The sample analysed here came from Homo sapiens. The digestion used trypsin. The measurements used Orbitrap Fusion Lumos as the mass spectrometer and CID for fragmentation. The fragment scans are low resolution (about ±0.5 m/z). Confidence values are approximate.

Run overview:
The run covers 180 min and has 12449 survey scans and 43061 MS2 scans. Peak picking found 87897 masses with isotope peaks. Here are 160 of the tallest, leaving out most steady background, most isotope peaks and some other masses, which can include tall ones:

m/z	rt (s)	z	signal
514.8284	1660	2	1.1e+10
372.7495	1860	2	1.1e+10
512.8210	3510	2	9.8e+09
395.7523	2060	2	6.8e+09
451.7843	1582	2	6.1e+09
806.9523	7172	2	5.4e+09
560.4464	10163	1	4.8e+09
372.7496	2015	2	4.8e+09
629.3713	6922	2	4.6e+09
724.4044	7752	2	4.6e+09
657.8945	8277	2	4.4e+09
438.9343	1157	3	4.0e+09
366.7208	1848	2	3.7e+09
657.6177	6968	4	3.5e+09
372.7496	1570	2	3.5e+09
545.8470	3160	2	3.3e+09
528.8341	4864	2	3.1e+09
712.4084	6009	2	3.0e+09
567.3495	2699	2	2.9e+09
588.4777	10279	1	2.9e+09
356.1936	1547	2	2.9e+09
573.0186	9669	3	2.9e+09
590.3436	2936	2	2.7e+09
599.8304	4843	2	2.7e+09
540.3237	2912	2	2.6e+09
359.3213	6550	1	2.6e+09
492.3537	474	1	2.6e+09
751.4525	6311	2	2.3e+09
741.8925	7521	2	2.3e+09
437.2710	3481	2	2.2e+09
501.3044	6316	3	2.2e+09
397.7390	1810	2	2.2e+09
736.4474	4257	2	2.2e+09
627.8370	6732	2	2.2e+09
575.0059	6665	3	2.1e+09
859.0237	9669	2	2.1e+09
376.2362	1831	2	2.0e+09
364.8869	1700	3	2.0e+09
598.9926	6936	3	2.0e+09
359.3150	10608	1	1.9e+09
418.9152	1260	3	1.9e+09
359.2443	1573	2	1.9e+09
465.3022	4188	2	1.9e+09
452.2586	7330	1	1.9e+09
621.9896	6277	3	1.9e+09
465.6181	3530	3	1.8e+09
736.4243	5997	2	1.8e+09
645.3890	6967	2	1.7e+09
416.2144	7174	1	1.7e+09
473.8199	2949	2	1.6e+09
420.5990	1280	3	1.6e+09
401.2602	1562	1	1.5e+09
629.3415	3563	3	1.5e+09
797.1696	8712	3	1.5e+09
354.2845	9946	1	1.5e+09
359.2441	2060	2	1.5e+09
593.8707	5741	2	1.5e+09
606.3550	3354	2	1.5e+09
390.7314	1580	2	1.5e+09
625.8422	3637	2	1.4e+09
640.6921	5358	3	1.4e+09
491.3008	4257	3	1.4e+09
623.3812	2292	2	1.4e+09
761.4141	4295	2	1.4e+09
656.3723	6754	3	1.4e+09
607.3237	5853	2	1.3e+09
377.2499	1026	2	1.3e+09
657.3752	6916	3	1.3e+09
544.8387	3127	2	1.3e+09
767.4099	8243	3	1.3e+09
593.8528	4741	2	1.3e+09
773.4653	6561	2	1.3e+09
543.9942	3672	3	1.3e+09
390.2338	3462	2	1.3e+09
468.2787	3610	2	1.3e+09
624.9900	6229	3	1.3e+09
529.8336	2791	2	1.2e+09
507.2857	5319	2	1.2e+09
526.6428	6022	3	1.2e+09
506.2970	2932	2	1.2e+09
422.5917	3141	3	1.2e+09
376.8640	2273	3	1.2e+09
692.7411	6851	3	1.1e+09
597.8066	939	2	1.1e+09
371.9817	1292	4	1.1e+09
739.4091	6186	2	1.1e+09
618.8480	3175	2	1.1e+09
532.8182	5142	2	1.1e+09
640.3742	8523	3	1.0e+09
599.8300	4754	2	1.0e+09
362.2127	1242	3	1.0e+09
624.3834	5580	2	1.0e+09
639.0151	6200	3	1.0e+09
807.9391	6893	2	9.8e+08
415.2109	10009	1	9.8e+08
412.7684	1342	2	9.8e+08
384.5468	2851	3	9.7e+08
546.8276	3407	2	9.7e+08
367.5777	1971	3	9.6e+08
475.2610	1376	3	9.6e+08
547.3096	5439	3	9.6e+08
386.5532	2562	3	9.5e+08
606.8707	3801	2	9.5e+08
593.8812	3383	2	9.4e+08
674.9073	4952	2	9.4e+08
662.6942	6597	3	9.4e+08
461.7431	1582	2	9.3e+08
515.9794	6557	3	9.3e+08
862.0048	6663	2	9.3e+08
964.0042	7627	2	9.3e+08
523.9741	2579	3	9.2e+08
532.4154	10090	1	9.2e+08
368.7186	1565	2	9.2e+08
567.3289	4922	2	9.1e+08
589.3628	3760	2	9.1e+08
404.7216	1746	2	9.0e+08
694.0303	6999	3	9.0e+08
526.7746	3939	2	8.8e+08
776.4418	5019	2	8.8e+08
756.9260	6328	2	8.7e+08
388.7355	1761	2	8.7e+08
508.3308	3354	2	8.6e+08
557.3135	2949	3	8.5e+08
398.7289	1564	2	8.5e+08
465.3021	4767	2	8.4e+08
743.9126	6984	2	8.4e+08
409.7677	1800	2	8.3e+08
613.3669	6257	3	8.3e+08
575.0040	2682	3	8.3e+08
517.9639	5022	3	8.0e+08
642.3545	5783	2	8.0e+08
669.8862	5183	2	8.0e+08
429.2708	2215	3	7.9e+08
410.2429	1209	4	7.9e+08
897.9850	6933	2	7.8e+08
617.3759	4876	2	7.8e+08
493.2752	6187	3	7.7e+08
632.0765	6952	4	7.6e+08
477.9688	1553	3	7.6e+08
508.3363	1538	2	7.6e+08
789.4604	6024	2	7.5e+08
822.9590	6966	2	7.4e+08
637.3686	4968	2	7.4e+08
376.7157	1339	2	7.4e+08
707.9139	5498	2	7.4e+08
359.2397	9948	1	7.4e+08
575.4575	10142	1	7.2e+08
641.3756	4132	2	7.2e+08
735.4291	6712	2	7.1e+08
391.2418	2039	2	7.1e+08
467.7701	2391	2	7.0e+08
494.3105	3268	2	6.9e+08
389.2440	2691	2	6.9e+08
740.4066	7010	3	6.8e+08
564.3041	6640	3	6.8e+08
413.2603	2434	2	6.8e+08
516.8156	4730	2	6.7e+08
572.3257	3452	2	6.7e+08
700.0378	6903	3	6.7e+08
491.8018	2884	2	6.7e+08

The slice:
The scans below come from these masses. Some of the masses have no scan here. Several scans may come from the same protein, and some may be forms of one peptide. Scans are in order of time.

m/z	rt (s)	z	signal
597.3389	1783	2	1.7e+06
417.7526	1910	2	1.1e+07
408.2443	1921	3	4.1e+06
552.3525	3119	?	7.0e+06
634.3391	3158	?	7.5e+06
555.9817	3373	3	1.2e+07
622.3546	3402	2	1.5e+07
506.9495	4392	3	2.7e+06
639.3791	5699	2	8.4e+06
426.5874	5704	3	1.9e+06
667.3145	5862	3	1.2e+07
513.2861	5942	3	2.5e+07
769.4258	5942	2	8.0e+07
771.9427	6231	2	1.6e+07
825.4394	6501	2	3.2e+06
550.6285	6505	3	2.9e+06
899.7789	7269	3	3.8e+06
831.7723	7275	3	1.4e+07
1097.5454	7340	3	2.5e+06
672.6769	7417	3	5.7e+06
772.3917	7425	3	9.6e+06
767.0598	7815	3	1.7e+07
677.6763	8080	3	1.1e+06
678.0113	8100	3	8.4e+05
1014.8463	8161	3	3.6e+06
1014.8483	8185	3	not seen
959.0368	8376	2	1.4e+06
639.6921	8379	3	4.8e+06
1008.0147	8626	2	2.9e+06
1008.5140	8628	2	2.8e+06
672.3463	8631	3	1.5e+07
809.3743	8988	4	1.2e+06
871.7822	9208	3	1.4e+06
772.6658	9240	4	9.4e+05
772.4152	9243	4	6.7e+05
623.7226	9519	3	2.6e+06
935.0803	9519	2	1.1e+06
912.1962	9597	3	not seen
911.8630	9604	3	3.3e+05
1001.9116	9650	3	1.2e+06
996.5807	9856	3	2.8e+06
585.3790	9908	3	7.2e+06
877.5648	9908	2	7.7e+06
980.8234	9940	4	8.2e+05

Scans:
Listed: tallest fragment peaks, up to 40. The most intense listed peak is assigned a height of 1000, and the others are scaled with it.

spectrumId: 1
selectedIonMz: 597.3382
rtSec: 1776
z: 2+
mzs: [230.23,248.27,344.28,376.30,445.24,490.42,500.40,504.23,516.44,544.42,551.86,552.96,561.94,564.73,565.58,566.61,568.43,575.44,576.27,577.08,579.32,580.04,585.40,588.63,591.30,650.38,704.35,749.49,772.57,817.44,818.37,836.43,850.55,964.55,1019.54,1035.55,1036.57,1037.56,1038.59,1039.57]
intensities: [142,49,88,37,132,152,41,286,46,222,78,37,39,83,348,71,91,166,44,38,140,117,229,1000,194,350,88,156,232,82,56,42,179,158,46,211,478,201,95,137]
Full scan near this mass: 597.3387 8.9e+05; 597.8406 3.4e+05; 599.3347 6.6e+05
Ranked matches:
  [TMT6plex]-NTVC[Carbamidomethyl]GGK[TMT6plex] (confidence 0.98)
Explained peaks: 588.63: precursor-18(2+), 650.38: y4, 544.42: b3, 850.55: y6, 749.49: y5, 490.42: y3, 445.24: b2, 704.35: b4, 344.28: b1, 516.44: a3, 376.30: y1

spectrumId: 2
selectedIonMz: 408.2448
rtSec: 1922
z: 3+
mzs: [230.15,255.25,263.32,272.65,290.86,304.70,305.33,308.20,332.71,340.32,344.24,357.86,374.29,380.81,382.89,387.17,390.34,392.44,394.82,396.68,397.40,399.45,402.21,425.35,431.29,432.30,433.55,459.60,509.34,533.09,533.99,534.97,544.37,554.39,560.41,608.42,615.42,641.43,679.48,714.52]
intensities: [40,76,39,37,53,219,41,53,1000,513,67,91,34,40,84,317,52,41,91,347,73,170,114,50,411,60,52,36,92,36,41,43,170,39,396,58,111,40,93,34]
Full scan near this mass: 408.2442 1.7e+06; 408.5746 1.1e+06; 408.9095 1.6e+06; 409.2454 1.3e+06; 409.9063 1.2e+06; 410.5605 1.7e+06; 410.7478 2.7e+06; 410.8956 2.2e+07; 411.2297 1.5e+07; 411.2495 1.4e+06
Ranked matches:
  [TMT6plex]-HAAVALGQAR (confidence 0.99)
Explained peaks: 340.32: b5(2+), 431.29: y4, 396.68: b6(2+), 304.70: b4(2+), 544.37: y5, 402.21: precursor-18(3+), 615.42: y6, 679.48: b5, 509.34: b3, 357.86: y7(2+), 255.25: b3(2+), 432.30: y4+i, 608.42: b4, 308.20: y6(2+), 425.35: b7(2+), 272.65: y5(2+), 714.52: y7, 374.29: y3

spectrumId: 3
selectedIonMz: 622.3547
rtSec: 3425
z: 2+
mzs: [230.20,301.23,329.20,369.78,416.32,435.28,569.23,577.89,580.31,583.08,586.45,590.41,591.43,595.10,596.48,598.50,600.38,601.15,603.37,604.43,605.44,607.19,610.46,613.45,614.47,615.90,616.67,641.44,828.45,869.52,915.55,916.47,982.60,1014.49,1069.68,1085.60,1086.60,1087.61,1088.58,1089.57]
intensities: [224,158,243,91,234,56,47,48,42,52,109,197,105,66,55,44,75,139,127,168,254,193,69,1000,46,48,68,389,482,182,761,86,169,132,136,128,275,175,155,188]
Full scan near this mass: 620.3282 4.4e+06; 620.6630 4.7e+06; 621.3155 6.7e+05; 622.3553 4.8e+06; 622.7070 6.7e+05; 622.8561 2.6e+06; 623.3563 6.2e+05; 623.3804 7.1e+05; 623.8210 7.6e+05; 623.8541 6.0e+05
Ranked matches:
  [TMT6plex]-VSPQPMISR (confidence 0.99)
Explained peaks: 613.45: precursor-18(2+), 915.55: y8, 828.45: y7, 641.44: b4, 329.20: b1, 416.32: b2, 869.52: b6, 982.60: b7, 301.23: a1, 1069.68: b8, 603.37: y5, 916.47: y8+i

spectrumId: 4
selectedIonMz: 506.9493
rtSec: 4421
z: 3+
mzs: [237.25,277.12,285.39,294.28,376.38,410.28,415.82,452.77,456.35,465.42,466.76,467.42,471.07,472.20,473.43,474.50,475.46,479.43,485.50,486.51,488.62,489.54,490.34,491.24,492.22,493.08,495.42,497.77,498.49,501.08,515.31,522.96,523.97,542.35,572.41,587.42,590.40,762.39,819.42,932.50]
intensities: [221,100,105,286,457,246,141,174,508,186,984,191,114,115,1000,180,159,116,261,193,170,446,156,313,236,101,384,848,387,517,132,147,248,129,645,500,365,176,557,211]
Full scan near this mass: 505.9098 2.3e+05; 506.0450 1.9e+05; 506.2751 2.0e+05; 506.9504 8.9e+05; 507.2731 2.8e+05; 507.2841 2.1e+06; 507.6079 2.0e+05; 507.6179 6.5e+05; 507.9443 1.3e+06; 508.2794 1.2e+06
Ranked matches:
  [TMT6plex]-GDSC[Carbamidomethyl]LGINPK[TMT6plex] (confidence 0.99)
Explained peaks: 473.43: y2, 466.76: b7(2+), 572.41: b9(2+), 819.42: b6, 501.08: precursor-18(3+), 456.35: y2-17, 587.42: y3, 376.38: y1, 294.28: y3(2+), 523.97: b8(2+), 410.28: b6(2+), 237.25: y2(2+), 932.50: b7, 474.50: y2+i, 762.39: b5

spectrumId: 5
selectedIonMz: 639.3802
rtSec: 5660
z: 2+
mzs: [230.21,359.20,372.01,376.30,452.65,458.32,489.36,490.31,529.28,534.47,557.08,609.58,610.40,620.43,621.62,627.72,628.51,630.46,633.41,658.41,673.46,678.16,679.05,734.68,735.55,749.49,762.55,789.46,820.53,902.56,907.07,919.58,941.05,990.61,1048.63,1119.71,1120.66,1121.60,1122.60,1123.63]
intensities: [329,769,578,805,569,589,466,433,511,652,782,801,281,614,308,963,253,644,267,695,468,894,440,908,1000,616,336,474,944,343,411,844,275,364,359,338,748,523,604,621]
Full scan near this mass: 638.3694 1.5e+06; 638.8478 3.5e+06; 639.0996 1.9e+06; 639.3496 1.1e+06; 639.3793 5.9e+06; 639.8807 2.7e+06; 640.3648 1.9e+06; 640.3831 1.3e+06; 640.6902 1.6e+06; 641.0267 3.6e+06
Ranked matches:
  [TMT6plex]-EVAEMLK[TMT6plex] (confidence 0.99)
Explained peaks: 820.53: y5, 919.58: y6, 376.30: y1, 359.20: b1, 658.41: b4, 630.46: precursor-18(2+), 749.49: y4, 620.43: y3, 458.32: b2, 529.28: b3, 789.46: b5, 489.36: y2, 902.56: b6, 621.62: y3+i

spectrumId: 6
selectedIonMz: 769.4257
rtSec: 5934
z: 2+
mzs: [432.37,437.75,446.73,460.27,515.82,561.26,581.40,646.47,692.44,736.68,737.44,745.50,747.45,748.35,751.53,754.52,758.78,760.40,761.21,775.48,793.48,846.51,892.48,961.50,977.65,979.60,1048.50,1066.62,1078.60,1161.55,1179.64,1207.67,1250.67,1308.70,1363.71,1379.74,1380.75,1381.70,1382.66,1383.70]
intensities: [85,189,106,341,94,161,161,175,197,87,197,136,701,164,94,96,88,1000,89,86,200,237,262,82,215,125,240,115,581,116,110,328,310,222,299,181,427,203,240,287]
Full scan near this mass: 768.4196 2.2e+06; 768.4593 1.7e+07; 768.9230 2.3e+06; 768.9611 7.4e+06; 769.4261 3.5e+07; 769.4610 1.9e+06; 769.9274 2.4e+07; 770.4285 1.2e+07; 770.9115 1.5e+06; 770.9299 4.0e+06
Ranked matches:
  [TMT6plex]-TETMTVSSLAIR (confidence 0.99)
Explained peaks: 760.40: precursor-18(2+), 1078.60: y10, 460.27: b2, 1207.67: y11, 1250.67: b10, 1363.71: b11, 892.48: b6, 1048.50: b8-18, 846.51: y8, 977.65: y9, 793.48: b5, 692.44: b4, 646.47: y6, 561.26: b3, 745.50: y7, 979.60: b7, 1161.55: b9-18, 1066.62: b8, 1179.64: b9, 775.48: b5-18, 432.37: a2, 961.50: b7-18

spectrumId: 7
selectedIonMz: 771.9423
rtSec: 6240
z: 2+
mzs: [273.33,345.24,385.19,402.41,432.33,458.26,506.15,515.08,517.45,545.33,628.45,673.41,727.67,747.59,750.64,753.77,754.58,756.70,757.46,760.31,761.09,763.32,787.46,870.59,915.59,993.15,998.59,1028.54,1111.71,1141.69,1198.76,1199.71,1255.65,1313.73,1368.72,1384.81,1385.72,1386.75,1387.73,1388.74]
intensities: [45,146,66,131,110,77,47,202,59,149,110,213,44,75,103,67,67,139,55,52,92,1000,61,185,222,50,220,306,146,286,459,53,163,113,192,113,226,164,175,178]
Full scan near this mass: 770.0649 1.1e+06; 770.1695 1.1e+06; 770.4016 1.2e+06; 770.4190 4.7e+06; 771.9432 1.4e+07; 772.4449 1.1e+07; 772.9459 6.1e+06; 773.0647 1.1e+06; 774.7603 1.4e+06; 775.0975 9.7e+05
Ranked matches:
  [TMT6plex]-DSLQNQLINIR (confidence 0.99)
Explained peaks: 763.32: precursor-18(2+), 1198.76: y10, 1028.54: b7, 1141.69: b8, 915.59: b6, 998.59: y8, 673.41: b4, 1368.72: b10, 870.59: y7, 1255.65: b9, 545.33: b3, 345.24: b1, 1111.71: y9, 756.70: y6, 402.41: y3, 628.45: y5, 432.33: b2, 385.19: y3-17, 787.46: b5, 517.45: a3, 1199.71: y10+i

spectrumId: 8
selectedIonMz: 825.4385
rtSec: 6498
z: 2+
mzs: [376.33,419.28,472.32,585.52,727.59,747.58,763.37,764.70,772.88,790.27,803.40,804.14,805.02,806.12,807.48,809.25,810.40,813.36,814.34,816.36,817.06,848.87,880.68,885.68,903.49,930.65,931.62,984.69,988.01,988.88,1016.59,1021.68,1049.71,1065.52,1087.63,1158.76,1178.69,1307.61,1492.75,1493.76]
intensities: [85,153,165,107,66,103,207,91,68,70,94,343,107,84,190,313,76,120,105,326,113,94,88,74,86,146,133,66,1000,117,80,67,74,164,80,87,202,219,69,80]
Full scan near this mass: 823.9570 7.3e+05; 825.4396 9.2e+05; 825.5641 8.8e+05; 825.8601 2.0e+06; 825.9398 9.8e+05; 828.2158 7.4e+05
Ranked matches:
  [TMT6plex]-IEISC[Carbamidomethyl]ALATEASR (confidence 0.99)
Explained peaks: 816.36: precursor-18(2+), 1307.61: y12, 1178.69: y11, 472.32: b2, 1065.52: y10, 585.52: b3, 747.58: y7, 903.49: b6, 1087.63: b8, 1016.59: b7, 885.68: b6-18

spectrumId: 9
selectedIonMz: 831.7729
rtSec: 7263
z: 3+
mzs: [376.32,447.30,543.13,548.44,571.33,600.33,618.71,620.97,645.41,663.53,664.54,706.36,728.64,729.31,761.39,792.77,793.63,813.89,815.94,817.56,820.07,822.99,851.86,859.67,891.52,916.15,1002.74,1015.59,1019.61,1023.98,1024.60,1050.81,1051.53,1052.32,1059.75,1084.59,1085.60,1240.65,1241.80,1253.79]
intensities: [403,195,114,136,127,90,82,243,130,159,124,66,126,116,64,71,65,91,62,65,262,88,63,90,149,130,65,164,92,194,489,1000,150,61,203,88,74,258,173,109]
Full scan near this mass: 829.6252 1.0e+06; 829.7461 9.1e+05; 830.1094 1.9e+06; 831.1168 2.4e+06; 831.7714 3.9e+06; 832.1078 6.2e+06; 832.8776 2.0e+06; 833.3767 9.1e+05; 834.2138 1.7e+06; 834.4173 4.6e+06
Ranked matches:
  [TMT6plex]-C[Carbamidomethyl]PIQLNEGVSFQDLDTAK[TMT6plex] (confidence 0.99)
Explained peaks: 1050.81: b17-18(2+), 376.32: y1, 1240.65: b9, 620.97: b9(2+), 1059.75: b17(2+), 447.30: y2, 1023.98: b16(2+), 1241.80: b9+i, 663.53: y4, 891.52: y6, 548.44: y3, 645.41: y4-18, 916.15: b14(2+), 728.64: b4, 1253.79: y9, 1019.61: y7, 600.33: b3, 859.67: b13(2+), 1084.59: b7, 1085.60: b7+i, 1002.74: y7-17

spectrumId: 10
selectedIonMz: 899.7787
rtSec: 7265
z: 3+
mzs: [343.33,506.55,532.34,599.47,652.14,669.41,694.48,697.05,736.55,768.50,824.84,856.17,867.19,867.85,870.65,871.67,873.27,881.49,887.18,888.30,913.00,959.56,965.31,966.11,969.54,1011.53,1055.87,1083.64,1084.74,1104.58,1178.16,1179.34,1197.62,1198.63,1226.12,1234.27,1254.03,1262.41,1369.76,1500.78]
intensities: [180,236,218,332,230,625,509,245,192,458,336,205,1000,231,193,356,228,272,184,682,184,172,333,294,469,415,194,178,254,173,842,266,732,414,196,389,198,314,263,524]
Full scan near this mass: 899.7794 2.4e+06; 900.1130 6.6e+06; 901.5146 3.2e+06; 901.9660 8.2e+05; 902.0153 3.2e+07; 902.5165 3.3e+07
Ranked matches:
  [TMT6plex]-LPC[Carbamidomethyl]GGVGVDSDTIWNEVHSAGAAR (confidence 0.90)
Explained peaks: 1178.16: y23(2+), 1197.62: y11, 669.41: y7, 1500.78: b13, 694.48: b12(2+), 969.54: b8, 768.50: y8, 1011.53: y10, 1198.63: y11+i, 965.31: b16(2+), 599.47: y11(2+), 1262.41: b23(2+), 1369.76: b12-18, 1084.74: b9, 506.55: y10(2+), 532.34: y6, 856.17: y16-18(2+), 870.65: b7, 343.33: b1, 1083.64: b18(2+)

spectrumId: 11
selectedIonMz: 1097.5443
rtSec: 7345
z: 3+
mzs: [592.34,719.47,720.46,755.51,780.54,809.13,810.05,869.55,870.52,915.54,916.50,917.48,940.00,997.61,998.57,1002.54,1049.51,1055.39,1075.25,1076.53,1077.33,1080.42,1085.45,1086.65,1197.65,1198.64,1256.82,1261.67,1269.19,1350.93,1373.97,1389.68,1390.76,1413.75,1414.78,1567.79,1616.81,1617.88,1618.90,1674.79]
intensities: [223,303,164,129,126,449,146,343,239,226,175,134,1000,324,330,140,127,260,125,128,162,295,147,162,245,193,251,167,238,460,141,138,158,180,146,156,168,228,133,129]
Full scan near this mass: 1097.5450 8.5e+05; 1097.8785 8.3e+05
Ranked matches:
  [TMT6plex]-TDC[Carbamidomethyl]LPVSSTAQNINFSESIQNYTDK[TMT6plex] (confidence 0.99)
Explained peaks: 809.13: b13(2+), 869.55: y5, 997.61: y6, 719.47: b4, 1197.65: y8, 870.52: y5+i, 915.54: b6, 592.34: y3, 1198.64: y8+i, 1413.75: y10, 1616.81: b13, 1261.67: b10, 720.46: b4+i, 1414.78: y10+i, 1002.54: b7, 1389.68: b11, 1674.79: y12, 755.51: y4

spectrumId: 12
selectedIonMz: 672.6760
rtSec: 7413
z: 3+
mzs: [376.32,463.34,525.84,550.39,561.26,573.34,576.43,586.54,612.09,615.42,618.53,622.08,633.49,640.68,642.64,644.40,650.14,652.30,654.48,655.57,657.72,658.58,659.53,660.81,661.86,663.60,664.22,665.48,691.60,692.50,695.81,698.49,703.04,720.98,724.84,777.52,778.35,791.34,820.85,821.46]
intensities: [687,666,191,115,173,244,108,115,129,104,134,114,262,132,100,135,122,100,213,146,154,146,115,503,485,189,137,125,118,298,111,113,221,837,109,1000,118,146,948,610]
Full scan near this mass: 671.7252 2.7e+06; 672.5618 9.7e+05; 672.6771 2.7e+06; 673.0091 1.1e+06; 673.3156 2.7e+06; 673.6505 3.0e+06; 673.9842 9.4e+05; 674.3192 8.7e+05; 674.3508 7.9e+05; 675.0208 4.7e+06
Ranked matches:
  [TMT6plex]-DDMTVC[Carbamidomethyl]VADFGLSK[TMT6plex] (confidence 0.90)
Explained peaks: 777.52: b12(2+), 820.85: b13(2+), 720.98: b11(2+), 376.32: y1, 463.34: y2, 692.50: b10(2+) or b4, 633.49: y4, 525.84: b7(2+), 561.26: b8(2+), 791.34: b5, 576.43: y3, 615.42: y4-18

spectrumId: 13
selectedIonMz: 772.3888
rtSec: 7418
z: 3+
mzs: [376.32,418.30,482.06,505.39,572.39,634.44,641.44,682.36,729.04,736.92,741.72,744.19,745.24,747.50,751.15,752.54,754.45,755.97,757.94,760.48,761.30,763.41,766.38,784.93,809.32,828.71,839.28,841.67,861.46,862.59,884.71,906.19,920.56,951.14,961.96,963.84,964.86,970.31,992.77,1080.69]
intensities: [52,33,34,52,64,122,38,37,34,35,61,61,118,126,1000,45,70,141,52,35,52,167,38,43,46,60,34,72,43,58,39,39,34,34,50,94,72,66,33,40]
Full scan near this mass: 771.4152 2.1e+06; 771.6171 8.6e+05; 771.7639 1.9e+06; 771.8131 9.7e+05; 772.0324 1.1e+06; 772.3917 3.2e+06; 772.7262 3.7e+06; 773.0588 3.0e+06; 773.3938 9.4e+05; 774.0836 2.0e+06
Ranked matches:
  [TMT6plex]-SEVM[Oxidation]FFADATSHLEEK[TMT6plex] (confidence 0.90)
Explained peaks: 747.50: y4, 634.44: y3, 841.67: b13(2+), 572.39: y8(2+), 505.39: y2, 376.32: y1, 784.93: b12(2+), 906.19: b14(2+), 884.71: y5, 418.30: a2

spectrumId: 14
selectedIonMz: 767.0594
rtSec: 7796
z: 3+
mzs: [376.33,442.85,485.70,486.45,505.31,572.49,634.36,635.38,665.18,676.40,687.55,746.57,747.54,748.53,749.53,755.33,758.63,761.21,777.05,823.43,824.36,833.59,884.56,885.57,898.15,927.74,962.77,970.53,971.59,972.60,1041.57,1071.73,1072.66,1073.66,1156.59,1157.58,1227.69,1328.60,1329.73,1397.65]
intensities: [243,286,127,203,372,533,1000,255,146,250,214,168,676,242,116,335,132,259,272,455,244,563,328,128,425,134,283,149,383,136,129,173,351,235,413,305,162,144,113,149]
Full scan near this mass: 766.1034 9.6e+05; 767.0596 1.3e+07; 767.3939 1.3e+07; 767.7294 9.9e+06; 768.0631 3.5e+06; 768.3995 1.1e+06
Compared with scan 13, the neutral mass is about 15.99 Da lighter. Recurring here: that scan's y1, y2, y3, y4, y5 and y8(2+). Shifted by that mass, divided by the ion's charge: that scan's b12(2+) to 777.05, b13(2+) to 833.59, b14(2+) to 898.15.
Ranked matches:
  [TMT6plex]-SEVMFFADATSHLEEK[TMT6plex] (confidence 0.99)
Explained peaks: 634.36: y3, 747.54: y4, 833.59: b13(2+), 572.49: y8(2+), 823.43: b5, 898.15: b14(2+), 1156.59: b8, 971.59: y6, 505.31: y2, 1072.66: y7, 884.56: y5, 1157.58: b8+i, 442.85: y5(2+), 962.77: b15(2+), 777.05: b12(2+), 761.21: precursor-18(3+), 635.38: y3+i, 676.40: b4, 824.36: b5+i, 376.33: y1, 748.53: y4+i, 1073.66: y7+i, 486.45: y6(2+), 1227.69: b9, 970.53: b6, 665.18: b10(2+) or y10(2+), 1328.60: b10, 972.60: y6+i, 927.74: y14(2+), 1041.57: b7, 885.57: y5+i

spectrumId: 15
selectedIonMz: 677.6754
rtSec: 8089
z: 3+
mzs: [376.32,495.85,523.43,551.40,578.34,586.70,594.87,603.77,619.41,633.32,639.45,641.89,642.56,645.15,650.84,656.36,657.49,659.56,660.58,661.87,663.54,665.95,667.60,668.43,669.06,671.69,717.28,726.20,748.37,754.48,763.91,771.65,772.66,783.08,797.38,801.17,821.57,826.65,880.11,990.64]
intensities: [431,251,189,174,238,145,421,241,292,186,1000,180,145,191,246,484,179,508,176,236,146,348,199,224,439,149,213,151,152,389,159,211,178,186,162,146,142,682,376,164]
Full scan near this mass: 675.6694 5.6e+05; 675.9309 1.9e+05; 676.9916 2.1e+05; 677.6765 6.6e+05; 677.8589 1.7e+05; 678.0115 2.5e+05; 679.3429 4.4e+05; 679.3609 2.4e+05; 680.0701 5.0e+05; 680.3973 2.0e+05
Ranked matches:
  [TMT6plex]-EIEEFLSEAAC[Carbamidomethyl]M[Oxidation]K[TMT6plex] (confidence 0.90)
Explained peaks: 639.45: b9(2+), 376.32: y1, 594.87: b8-18(2+), 754.48: y4, 665.95: b10-18(2+), 495.85: b6(2+), 603.77: b8(2+), 523.43: y2, 990.64: b6

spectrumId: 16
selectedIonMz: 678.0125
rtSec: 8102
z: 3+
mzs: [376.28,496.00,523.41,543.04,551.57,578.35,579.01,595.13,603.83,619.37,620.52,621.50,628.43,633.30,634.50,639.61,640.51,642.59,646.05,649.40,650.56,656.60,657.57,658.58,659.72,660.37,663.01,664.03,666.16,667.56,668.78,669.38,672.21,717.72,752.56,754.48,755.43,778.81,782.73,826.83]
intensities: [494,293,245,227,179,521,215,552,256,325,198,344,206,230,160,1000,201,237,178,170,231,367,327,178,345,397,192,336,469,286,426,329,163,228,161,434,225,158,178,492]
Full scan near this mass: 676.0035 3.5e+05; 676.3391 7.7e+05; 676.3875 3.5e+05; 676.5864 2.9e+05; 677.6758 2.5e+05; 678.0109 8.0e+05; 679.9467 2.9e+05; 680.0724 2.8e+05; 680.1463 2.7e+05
Ranked matches:
  [TMT6plex]-EIEEFLSEAAC[Carbamidomethyl]M[Oxidation]K[TMT6plex] as its M+1 isotope (confidence 0.35)
Explained peaks: 639.61: b9(2+), 376.28: y1, 666.16: b10-18(2+), 754.48: y4, 496.00: b6(2+), 603.83: b8(2+), 523.41: y2, 755.43: y4+i

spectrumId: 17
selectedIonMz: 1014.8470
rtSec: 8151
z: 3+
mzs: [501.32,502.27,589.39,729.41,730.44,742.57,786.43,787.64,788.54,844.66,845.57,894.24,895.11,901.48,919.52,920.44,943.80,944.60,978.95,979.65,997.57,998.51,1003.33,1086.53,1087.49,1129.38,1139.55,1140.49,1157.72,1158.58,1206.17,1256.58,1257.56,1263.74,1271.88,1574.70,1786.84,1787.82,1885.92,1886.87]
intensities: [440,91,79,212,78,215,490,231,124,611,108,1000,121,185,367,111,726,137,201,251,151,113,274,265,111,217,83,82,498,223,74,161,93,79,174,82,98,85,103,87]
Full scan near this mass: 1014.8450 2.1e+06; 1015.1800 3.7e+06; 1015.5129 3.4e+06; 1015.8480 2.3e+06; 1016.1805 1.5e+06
Ranked matches:
  [TMT6plex]-N[Deamidated]MITGTAPLDGC[Carbamidomethyl]ILVVAANDGPMPQTR (confidence 0.85)
Explained peaks: 894.24: b15(2+), 943.80: b16(2+), 844.66: b14(2+), 1157.72: b21(2+) or y11, 786.43: y7, 501.32: y4, 919.52: b7, 1086.53: y10, 1129.38: b20(2+), 729.41: y6, 978.95: b17(2+), 901.48: y8, 1271.88: b23(2+), 1256.58: y12, 997.57: y9-18, 920.44: b7+i, 1087.49: y10+i, 1885.92: b16, 1786.84: b15, 1257.56: y12+i, 502.27: y4+i, 1886.87: b16+i, 1787.82: b15+i, 1139.55: y11-18, 1574.70: b13, 589.39: b3, 1206.17: b22(2+)

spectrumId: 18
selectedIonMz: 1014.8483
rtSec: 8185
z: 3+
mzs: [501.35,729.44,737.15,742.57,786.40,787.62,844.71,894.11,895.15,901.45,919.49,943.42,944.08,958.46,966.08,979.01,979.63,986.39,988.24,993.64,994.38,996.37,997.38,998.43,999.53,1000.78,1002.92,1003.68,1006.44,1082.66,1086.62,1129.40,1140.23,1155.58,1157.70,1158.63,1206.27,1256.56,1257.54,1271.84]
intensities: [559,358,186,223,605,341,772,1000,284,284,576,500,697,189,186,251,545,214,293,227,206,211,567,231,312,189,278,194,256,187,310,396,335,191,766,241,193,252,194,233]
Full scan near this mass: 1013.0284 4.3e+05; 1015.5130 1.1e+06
The same precursor as scan 17. The peaks in common include that scan's b22(2+), b23(2+), y4, y6, y7, y8, y10 and y12.
Ranked matches:
  [TMT6plex]-N[Deamidated]MITGTAPLDGC[Carbamidomethyl]ILVVAANDGPMPQTR (confidence 0.80)
Explained peaks: 894.11: b15(2+), 844.71: b14(2+), 1157.70: b21(2+) or y11, 786.40: y7, 919.49: b7, 501.35: y4, 943.42: b16(2+), 1129.40: b20(2+), 729.44: y6, 999.53: b8-17, 1086.62: y10, 901.45: y8, 1256.56: y12, 979.01: b17(2+), 1271.84: b23(2+), 1257.54: y12+i, 1206.27: b22(2+)

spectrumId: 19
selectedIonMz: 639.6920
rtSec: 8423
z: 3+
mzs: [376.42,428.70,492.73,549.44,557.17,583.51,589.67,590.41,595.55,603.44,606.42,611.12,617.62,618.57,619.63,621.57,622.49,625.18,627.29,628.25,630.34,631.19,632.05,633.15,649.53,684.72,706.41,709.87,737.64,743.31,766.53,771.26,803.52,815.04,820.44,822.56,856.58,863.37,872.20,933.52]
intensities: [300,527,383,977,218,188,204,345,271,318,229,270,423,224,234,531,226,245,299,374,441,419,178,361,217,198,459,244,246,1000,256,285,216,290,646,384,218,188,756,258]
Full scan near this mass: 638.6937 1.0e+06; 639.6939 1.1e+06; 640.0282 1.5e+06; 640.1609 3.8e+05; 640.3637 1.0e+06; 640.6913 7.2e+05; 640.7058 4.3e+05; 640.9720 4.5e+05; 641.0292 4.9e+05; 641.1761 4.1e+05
Ranked matches:
  [TMT6plex]-EAEALLQLNGDFLVR (confidence 0.99)
Explained peaks: 743.31: b5, 549.44: b8(2+), 872.20: b14(2+), 820.44: y7, 706.41: y6, 630.34: b4, 822.56: b13(2+), 492.73: b7(2+), 933.52: y8, 606.42: b9(2+), 856.58: b6

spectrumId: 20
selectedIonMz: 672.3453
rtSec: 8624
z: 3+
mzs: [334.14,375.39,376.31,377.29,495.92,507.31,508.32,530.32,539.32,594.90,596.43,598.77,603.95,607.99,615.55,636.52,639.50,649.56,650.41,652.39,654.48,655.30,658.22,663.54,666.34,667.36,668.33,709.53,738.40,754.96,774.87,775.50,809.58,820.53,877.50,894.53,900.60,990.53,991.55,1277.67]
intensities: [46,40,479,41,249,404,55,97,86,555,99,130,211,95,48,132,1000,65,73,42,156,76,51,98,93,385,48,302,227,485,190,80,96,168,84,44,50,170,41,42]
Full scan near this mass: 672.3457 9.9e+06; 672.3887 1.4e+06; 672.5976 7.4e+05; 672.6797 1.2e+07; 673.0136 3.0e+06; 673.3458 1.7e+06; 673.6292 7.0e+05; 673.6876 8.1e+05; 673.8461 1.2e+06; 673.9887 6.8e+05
Against scan 15, this peptide measures about 15.99 Da lighter. The peaks in common include scan 15's b6, b6(2+), b8(2+), b9(2+) and y1. Shifted by that mass: scan 15's y2 to 507.31, y4 to 738.40.
Ranked matches:
  [TMT6plex]-EIEEFLSEAAC[Carbamidomethyl]MK[TMT6plex] (confidence 0.99)
Explained peaks: 639.50: b9(2+), 594.90: b8-18(2+), 754.96: b11(2+), 376.31: y1, 507.31: y2, 667.36: y3, 495.92: b6(2+), 738.40: y4, 603.95: b8(2+), 990.53: b6, 820.53: b12(2+), 530.32: b7-18(2+), 809.58: y5, 539.32: b7(2+), 877.50: b5, 650.41: y3-17, 508.32: y2+i, 668.33: y3+i, 334.14: y3(2+), 1277.67: b9, 377.29: y1+i, 991.55: b6+i

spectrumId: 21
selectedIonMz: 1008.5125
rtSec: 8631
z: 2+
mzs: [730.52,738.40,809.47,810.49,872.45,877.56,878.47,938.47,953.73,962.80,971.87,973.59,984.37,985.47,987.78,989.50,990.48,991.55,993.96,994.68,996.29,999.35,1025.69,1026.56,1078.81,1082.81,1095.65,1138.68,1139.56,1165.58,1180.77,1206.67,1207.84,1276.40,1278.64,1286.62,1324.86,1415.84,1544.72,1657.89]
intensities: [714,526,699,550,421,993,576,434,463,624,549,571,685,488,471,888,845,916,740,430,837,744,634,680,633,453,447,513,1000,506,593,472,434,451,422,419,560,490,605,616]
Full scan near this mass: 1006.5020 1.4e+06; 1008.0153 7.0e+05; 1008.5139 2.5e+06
Ranked matches:
  [TMT6plex]-EIEEFLSEAAC[Carbamidomethyl]MK[TMT6plex] as its M+1 isotope (confidence 0.99)
Explained peaks: 877.56: b5, 999.35: precursor-18(2+), 730.52: b4, 809.47: y5, 1025.69: y7, 878.47: b5+i, 738.40: y4, 1138.68: y8, 1206.67: b8, 938.47: y6, 1207.84: b8+i

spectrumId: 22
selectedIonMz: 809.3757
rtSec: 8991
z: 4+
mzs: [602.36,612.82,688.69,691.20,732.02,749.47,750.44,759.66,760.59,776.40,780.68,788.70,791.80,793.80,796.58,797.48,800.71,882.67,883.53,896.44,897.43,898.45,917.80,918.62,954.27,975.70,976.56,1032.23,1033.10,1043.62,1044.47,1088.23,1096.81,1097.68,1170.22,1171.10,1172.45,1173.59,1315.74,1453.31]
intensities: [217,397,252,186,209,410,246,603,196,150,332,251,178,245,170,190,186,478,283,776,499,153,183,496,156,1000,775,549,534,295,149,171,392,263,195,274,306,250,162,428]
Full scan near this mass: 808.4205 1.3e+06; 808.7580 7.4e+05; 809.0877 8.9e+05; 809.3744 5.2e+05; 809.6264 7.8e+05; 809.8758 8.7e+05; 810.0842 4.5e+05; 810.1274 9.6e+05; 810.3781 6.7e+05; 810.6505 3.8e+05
Ranked matches:
  [TMT6plex]-EQDFFFELDAMDHLQSFIADC[Carbamidomethyl]DRR (confidence 0.90)
Explained peaks: 975.70: y16(2+), 896.44: b5, 759.66: y12(2+), 1032.23: y17(2+), 897.43: b5+i, 882.67: y14(2+), 749.47: b4, 1096.81: y18(2+), 780.68: y19(3+), 1172.45: b7, 1043.62: b6, 688.69: y17(3+), 1173.59: b7+i, 750.44: b4+i, 602.36: b3, 1170.22: y19(2+), 691.20: y11(2+), 917.80: y15(2+), 1044.47: b6+i

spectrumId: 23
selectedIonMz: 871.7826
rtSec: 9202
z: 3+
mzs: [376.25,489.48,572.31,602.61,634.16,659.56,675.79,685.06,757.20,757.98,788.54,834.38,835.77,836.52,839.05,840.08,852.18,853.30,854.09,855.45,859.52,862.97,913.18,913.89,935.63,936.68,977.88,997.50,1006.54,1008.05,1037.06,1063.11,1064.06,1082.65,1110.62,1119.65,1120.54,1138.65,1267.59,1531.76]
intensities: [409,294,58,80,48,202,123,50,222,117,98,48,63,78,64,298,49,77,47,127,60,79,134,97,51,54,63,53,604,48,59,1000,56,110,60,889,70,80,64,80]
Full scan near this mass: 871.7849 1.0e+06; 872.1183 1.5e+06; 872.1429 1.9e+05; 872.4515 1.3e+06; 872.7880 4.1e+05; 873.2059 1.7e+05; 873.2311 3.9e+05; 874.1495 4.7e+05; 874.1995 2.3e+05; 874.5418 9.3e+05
Ranked matches:
  [TMT6plex]-TASYEEEVETYFFEGLLK[TMT6plex] (confidence 0.99)
Explained peaks: 1063.11: y15(2+) or b16(2+), 1119.65: b17(2+), 1006.54: b15(2+), 376.25: y1, 840.08: b12(2+), 489.48: y2, 659.56: y4, 675.79: b10-18(2+), 1082.65: y7, 788.54: y5, 913.89: b13(2+), 1138.65: b8, 1531.76: b11, 602.61: y3, 1267.59: b9, 977.88: b14(2+), 997.50: b15-18(2+), 935.63: y6, 685.06: b10(2+)

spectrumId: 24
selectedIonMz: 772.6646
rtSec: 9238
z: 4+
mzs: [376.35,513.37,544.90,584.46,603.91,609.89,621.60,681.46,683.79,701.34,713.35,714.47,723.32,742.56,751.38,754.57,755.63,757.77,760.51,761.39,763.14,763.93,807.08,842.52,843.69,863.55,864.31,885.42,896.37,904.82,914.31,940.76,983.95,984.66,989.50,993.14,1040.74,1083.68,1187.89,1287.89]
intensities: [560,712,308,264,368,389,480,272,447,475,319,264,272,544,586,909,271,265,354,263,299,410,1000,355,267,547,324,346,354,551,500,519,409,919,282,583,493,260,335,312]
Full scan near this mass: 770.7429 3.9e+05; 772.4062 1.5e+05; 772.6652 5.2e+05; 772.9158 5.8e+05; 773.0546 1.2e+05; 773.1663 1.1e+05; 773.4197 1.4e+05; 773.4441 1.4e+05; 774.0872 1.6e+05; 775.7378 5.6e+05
Ranked matches:
  [TMT6plex]-VREQLEQELEELTASLFEEAHK[TMT6plex] as its M+1 isotope (confidence 0.98)
Explained peaks: 807.08: b11(2+), 984.66: b6, 513.37: y2, 993.14: b15(2+), 376.35: y1, 904.82: b21(3+), 863.55: b12(2+), 742.56: b4 or b10(2+), 914.31: b13(2+), 621.60: b8(2+), 842.52: y5, 1187.89: b18(2+), 713.35: y4, 1287.89: b20(2+), 989.50: y6, 681.46: y10(2+), 584.46: y3

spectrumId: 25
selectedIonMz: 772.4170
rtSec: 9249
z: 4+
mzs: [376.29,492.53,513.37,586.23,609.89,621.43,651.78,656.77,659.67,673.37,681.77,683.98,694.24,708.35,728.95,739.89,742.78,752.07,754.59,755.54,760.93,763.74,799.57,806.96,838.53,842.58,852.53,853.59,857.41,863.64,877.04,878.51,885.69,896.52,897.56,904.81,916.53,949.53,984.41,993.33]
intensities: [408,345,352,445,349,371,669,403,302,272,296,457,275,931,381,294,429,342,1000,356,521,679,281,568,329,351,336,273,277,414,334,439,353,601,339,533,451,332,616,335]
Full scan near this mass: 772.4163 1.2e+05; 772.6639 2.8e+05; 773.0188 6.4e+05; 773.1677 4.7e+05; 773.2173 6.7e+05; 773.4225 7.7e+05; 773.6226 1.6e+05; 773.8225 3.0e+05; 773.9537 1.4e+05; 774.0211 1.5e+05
Ranked matches:
  [TMT6plex]-VREQLEQELEELTASLFEEAHK[TMT6plex] (confidence 0.90)
Explained peaks: 806.96: b11(2+), 863.64: b12(2+), 376.29: y1, 621.43: b8(2+), 513.37: y2, 842.58: y5, 993.33: b15(2+), 949.53: b14(2+), 681.77: y10(2+)

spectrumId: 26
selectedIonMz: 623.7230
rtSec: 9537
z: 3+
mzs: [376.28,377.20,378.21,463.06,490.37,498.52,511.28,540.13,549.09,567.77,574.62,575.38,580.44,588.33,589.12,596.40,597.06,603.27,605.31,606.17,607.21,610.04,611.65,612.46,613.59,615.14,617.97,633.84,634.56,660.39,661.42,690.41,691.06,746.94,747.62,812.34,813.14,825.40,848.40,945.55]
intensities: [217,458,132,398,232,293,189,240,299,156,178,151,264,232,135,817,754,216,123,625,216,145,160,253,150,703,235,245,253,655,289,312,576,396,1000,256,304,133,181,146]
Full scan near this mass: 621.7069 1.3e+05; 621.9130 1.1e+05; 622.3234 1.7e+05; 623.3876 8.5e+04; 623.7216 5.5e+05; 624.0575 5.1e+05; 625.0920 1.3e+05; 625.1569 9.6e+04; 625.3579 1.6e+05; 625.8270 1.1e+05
Ranked matches:
  [TMT6plex]-LLLAANVATLGLLMAR (confidence 0.90)
Explained peaks: 596.40: b10-18(2+), 615.14: y12(2+), 660.39: y6, 377.20: y3, 746.94: b13(2+), 690.41: b12(2+), 549.09: b9(2+), 498.52: b8(2+), 661.42: y6+i, 612.46: a4, 633.84: b11(2+), 617.97: precursor-18(3+), 490.37: y4, 603.27: y5, 848.40: b15(2+), 945.55: y9, 825.40: b6, 378.21: y3+i, 605.31: b10(2+)

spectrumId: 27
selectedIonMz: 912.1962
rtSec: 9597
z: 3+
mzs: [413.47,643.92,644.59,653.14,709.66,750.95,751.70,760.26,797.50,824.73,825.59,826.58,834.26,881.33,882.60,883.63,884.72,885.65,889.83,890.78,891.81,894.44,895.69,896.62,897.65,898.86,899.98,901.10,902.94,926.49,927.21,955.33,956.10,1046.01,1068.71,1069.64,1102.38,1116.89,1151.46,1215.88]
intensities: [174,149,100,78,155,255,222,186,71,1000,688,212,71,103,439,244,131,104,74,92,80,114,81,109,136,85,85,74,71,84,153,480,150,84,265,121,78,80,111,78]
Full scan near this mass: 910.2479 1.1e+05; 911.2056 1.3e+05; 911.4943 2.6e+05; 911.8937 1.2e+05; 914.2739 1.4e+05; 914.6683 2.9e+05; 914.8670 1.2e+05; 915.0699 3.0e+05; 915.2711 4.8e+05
Ranked matches:
  [TMT6plex]-AGASLVQLYTALTFWGPPVVGK[TMT6plex] as its M+1 isotope (confidence 0.60)
Explained peaks: 824.73: b14-18(2+), 955.33: b16(2+), 882.60: y7, 1068.71: y8, 750.95: y12(2+) or b13-18(2+), 883.63: y7+i, 760.26: b13(2+), 413.47: y6(2+), 709.66: b12(2+), 643.92: b11-18(2+), 1069.64: y8+i, 1151.46: b20(2+), 926.49: b15(2+), 653.14: b11(2+)

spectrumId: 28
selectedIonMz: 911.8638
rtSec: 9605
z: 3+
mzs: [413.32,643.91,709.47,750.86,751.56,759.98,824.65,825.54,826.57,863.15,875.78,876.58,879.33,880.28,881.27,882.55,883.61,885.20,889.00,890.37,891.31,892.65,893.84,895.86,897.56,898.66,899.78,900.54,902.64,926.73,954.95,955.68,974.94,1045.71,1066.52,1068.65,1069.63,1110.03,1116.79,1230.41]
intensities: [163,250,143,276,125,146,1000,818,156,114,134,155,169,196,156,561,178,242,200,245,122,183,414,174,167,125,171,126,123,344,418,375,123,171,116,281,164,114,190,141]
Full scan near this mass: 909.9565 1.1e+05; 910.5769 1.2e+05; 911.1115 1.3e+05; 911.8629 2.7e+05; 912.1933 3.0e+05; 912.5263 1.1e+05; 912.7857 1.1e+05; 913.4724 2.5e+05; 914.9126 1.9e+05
Ranked matches:
  [TMT6plex]-AGASLVQLYTALTFWGPPVVGK[TMT6plex] (confidence 0.60)
Explained peaks: 824.65: b14-18(2+), 882.55: y7, 954.95: b16(2+), 926.73: b15(2+), 1068.65: y8, 750.86: y12(2+) or b13-18(2+), 643.91: b11-18(2+), 883.61: y7+i, 1069.63: y8+i, 413.32: y6(2+), 759.98: b13(2+), 709.47: b12(2+), 1110.03: y18(2+)

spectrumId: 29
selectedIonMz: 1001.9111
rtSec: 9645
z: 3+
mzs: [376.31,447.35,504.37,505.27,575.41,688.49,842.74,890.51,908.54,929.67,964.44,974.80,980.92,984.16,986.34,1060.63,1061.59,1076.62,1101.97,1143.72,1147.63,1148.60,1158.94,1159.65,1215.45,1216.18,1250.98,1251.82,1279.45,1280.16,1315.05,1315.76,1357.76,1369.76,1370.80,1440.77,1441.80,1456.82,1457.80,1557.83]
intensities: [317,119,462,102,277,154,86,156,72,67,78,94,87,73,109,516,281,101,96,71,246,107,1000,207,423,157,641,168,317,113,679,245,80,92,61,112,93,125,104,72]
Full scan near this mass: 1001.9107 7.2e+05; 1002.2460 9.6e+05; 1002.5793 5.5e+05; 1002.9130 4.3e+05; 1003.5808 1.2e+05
Ranked matches:
  [TMT6plex]-GTLM[Oxidation]ELGISPIVTSGLIM[Oxidation]QLLAGAK[TMT6plex] (confidence 0.99)
Explained peaks: 1158.94: b20(2+), 1315.05: b24(2+), 1250.98: b22(2+), 1060.63: b8, 504.37: y3, 1215.45: b21(2+), 376.31: y1, 1279.45: b23(2+), 1061.59: b8+i, 575.41: y4, 1147.63: b9, 890.51: b6, 688.49: y5, 1456.82: b12, 447.35: y2, 1148.60: b9+i, 1457.80: b12+i, 505.27: y3+i, 1076.62: y8, 1101.97: b19(2+), 842.74: b15-18(2+), 1357.76: b11, 964.44: b17(2+), 1557.83: b13, 929.67: y7

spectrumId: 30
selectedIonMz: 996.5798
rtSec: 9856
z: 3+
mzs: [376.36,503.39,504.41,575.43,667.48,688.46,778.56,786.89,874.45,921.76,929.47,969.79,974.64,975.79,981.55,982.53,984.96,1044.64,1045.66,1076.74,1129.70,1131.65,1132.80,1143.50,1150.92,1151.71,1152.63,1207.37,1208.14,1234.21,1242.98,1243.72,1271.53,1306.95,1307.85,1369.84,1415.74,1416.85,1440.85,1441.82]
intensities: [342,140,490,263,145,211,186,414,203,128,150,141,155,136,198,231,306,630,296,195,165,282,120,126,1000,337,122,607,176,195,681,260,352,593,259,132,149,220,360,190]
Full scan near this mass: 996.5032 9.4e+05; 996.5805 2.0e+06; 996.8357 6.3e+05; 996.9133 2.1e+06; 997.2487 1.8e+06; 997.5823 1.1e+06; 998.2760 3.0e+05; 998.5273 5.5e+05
Against scan 29, the neutral mass is about 15.99 Da lighter. The peaks in common include scan 29's y1, y3, y4, y5 and y8. Shifted by that mass, divided by the ion's charge: scan 29's b6 to 874.45, b8 to 1044.64, b9 to 1131.65, b12 to 1440.85, b20(2+) to 1150.92.
Ranked matches:
  [TMT6plex]-GTLMELGISPIVTSGLIM[Oxidation]QLLAGAK[TMT6plex] (confidence 0.90)
Explained peaks: 1150.92: b20(2+), 1242.98: b22(2+), 1044.64: b8, 1207.37: b21(2+), 1306.95: b24(2+), 504.41: y3, 1440.85: b12, 1271.53: b23(2+), 376.36: y1, 1045.66: b8+i, 1131.65: b9, 575.43: y4, 688.46: y5, 874.45: b6, 1076.74: y8, 1441.82: b12+i, 929.47: y16(2+) or y7, 1132.80: b9+i

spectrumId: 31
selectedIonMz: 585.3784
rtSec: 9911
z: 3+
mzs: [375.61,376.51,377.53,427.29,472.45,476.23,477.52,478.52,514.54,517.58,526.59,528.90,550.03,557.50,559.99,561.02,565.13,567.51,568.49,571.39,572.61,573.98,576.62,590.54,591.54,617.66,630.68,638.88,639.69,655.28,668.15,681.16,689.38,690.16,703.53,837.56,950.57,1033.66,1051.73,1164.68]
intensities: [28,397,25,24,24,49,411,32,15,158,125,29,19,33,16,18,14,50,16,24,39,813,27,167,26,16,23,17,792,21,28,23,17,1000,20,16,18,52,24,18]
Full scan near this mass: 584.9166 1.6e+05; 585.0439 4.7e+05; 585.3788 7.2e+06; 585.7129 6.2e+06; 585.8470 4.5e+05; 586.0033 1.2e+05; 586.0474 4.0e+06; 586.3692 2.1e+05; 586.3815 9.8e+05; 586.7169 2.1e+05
Ranked matches:
  [TMT6plex]-LLFSFLTLITK[TMT6plex] (confidence 0.99)
Explained peaks: 690.16: b10(2+), 573.98: b8-18(2+), 639.69: b9(2+), 477.52: y2, 376.51: y1, 590.54: y3, 517.58: b7-18(2+), 526.59: b7(2+), 1033.66: b7-18, 567.51: y8-18(2+), 476.23: b6(2+), 572.61: y3-18, 478.52: y2+i, 576.62: y8(2+), 591.54: y3+i, 377.53: y1+i, 1051.73: b7, 630.68: b9-18(2+), 681.16: b10-18(2+)

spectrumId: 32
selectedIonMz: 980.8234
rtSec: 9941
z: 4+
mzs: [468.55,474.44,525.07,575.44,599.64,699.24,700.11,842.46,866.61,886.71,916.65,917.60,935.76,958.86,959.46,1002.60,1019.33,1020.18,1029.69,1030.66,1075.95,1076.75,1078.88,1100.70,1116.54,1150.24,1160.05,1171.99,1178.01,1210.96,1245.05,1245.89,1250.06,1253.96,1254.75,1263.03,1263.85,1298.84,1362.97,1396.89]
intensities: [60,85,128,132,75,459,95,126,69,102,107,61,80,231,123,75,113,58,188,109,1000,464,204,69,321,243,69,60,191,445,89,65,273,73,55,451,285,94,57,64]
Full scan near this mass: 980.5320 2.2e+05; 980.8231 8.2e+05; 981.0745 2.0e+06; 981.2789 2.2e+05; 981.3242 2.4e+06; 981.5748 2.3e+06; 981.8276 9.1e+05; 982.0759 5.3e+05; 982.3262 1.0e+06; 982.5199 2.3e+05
Ranked matches:
  [TMT6plex]-LIPTLVSIMQAPADK[TMT6plex]IPAGLC[Carbamidomethyl]ATAIDILTTVVR (confidence 0.90)
Explained peaks: 1075.95: b16(2+), 699.24: b11(2+), 1263.03: y22(2+), 1029.69: y9, 575.44: y5, 842.46: y22(3+), 1019.33: b15(2+) or y27(3+), 1030.66: y9+i, 916.65: y8, 1245.05: b20(2+), 474.44: y4, 935.76: b7-18, 599.64: b9(2+), 1253.96: y22-18(2+), 866.61: b6, 1160.05: b18(2+), 1100.70: y10, 1396.89: b11, 917.60: y8+i

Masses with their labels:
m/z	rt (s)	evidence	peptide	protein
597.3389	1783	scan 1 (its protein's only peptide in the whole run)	[TMT6plex]-NTVC[Carbamidomethyl]GGK[TMT6plex]	ATG2B (rests on one peptide)
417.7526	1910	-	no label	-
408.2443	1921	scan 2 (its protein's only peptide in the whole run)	[TMT6plex]-HAAVALGQAR	KMT2B (rests on one peptide)
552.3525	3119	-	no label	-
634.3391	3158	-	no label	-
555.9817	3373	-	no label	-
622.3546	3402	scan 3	[TMT6plex]-VSPQPMISR	SLAIN2
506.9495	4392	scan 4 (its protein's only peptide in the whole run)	[TMT6plex]-GDSC[Carbamidomethyl]LGINPK[TMT6plex]	NRDE2 (rests on one peptide)
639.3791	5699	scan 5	[TMT6plex]-EVAEMLK[TMT6plex]	REXO4
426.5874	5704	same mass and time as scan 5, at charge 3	[TMT6plex]-EVAEMLK[TMT6plex]	REXO4
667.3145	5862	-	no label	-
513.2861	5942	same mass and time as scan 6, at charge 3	[TMT6plex]-TETMTVSSLAIR	EPB41L1
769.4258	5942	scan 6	[TMT6plex]-TETMTVSSLAIR	EPB41L1
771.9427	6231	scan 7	[TMT6plex]-DSLQNQLINIR	PLEKHA6
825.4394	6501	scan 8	[TMT6plex]-IEISC[Carbamidomethyl]ALATEASR	PLEKHA6
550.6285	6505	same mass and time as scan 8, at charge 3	[TMT6plex]-IEISC[Carbamidomethyl]ALATEASR	PLEKHA6
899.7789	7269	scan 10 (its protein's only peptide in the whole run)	[TMT6plex]-LPC[Carbamidomethyl]GGVGVDSDTIWNEVHSAGAAR	HDAC4 (rests on one peptide)
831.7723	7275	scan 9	[TMT6plex]-C[Carbamidomethyl]PIQLNEGVSFQDLDTAK[TMT6plex]	RIMOC1
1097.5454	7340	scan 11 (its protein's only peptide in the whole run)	[TMT6plex]-TDC[Carbamidomethyl]LPVSSTAQNINFSESIQNYTDK[TMT6plex]	BLM (rests on one peptide)
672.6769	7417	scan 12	[TMT6plex]-DDMTVC[Carbamidomethyl]VADFGLSK[TMT6plex]	MERTK
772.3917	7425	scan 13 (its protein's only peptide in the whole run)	[TMT6plex]-SEVM[Oxidation]FFADATSHLEEK[TMT6plex]	WDR3 (rests on one peptide)
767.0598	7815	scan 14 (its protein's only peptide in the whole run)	[TMT6plex]-SEVMFFADATSHLEEK[TMT6plex]	WDR3 (rests on one peptide)
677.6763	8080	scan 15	[TMT6plex]-EIEEFLSEAAC[Carbamidomethyl]M[Oxidation]K[TMT6plex]	MERTK
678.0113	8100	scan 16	[TMT6plex]-EIEEFLSEAAC[Carbamidomethyl]M[Oxidation]K[TMT6plex] as its M+1 isotope (only a guess)	MERTK, if the peptide is right
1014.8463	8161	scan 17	[TMT6plex]-N[Deamidated]MITGTAPLDGC[Carbamidomethyl]ILVVAANDGPMPQTR	TUFM
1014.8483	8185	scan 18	[TMT6plex]-N[Deamidated]MITGTAPLDGC[Carbamidomethyl]ILVVAANDGPMPQTR (uncertain)	TUFM, if the peptide is right
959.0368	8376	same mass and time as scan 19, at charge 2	[TMT6plex]-EAEALLQLNGDFLVR	SHC1
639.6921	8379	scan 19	[TMT6plex]-EAEALLQLNGDFLVR	SHC1
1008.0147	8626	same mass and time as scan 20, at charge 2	[TMT6plex]-EIEEFLSEAAC[Carbamidomethyl]MK[TMT6plex]	MERTK
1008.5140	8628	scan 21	[TMT6plex]-EIEEFLSEAAC[Carbamidomethyl]MK[TMT6plex] as its M+1 isotope	MERTK
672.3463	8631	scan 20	[TMT6plex]-EIEEFLSEAAC[Carbamidomethyl]MK[TMT6plex]	MERTK
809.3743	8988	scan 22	[TMT6plex]-EQDFFFELDAMDHLQSFIADC[Carbamidomethyl]DRR	LUC7L2
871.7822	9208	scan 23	[TMT6plex]-TASYEEEVETYFFEGLLK[TMT6plex]	UTP20
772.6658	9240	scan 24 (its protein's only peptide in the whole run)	[TMT6plex]-VREQLEQELEELTASLFEEAHK[TMT6plex] as its M+1 isotope	RAB3IL1 (rests on one peptide)
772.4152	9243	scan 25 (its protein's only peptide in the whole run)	[TMT6plex]-VREQLEQELEELTASLFEEAHK[TMT6plex]	RAB3IL1 (rests on one peptide)
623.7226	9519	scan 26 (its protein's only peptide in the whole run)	[TMT6plex]-LLLAANVATLGLLMAR	NCDN (rests on one peptide)
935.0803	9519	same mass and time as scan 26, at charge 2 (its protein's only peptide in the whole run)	[TMT6plex]-LLLAANVATLGLLMAR	NCDN (rests on one peptide)
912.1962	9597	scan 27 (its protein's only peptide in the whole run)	[TMT6plex]-AGASLVQLYTALTFWGPPVVGK[TMT6plex] as its M+1 isotope (uncertain)	DHODH, if the peptide is right (rests on one peptide)
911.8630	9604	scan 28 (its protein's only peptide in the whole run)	[TMT6plex]-AGASLVQLYTALTFWGPPVVGK[TMT6plex] (uncertain)	DHODH, if the peptide is right (rests on one peptide)
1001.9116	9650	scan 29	[TMT6plex]-GTLM[Oxidation]ELGISPIVTSGLIM[Oxidation]QLLAGAK[TMT6plex]	SEC61A1 (or a close relative)
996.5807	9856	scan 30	[TMT6plex]-GTLMELGISPIVTSGLIM[Oxidation]QLLAGAK[TMT6plex]	SEC61A1 (or a close relative)
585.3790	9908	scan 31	[TMT6plex]-LLFSFLTLITK[TMT6plex]	UTP20
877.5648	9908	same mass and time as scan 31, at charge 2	[TMT6plex]-LLFSFLTLITK[TMT6plex]	UTP20
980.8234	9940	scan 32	[TMT6plex]-LIPTLVSIMQAPADK[TMT6plex]IPAGLC[Carbamidomethyl]ATAIDILTTVVR	IPO9

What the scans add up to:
- Scans 7 and 8: 2 peptides of Pleckstrin homology domain-containing family A member 6 (PLEKHA6, Q9Y2H5). These scans cover residues 590-600 and 992-1004 of its 1048 residues.
- Scans 12, 15, 20 and 21: 2 peptides of Tyrosine-protein kinase Mer (MERTK, Q12866). These scans cover residues 630-642 and 733-746 of its 999 residues. Scan 16 may belong here too.
- Scans 23 and 31: 2 peptides of Small subunit processome component 20 homolog (UTP20, O75691). These scans cover residues 37-54 and 2434-2444 of its 2785 residues.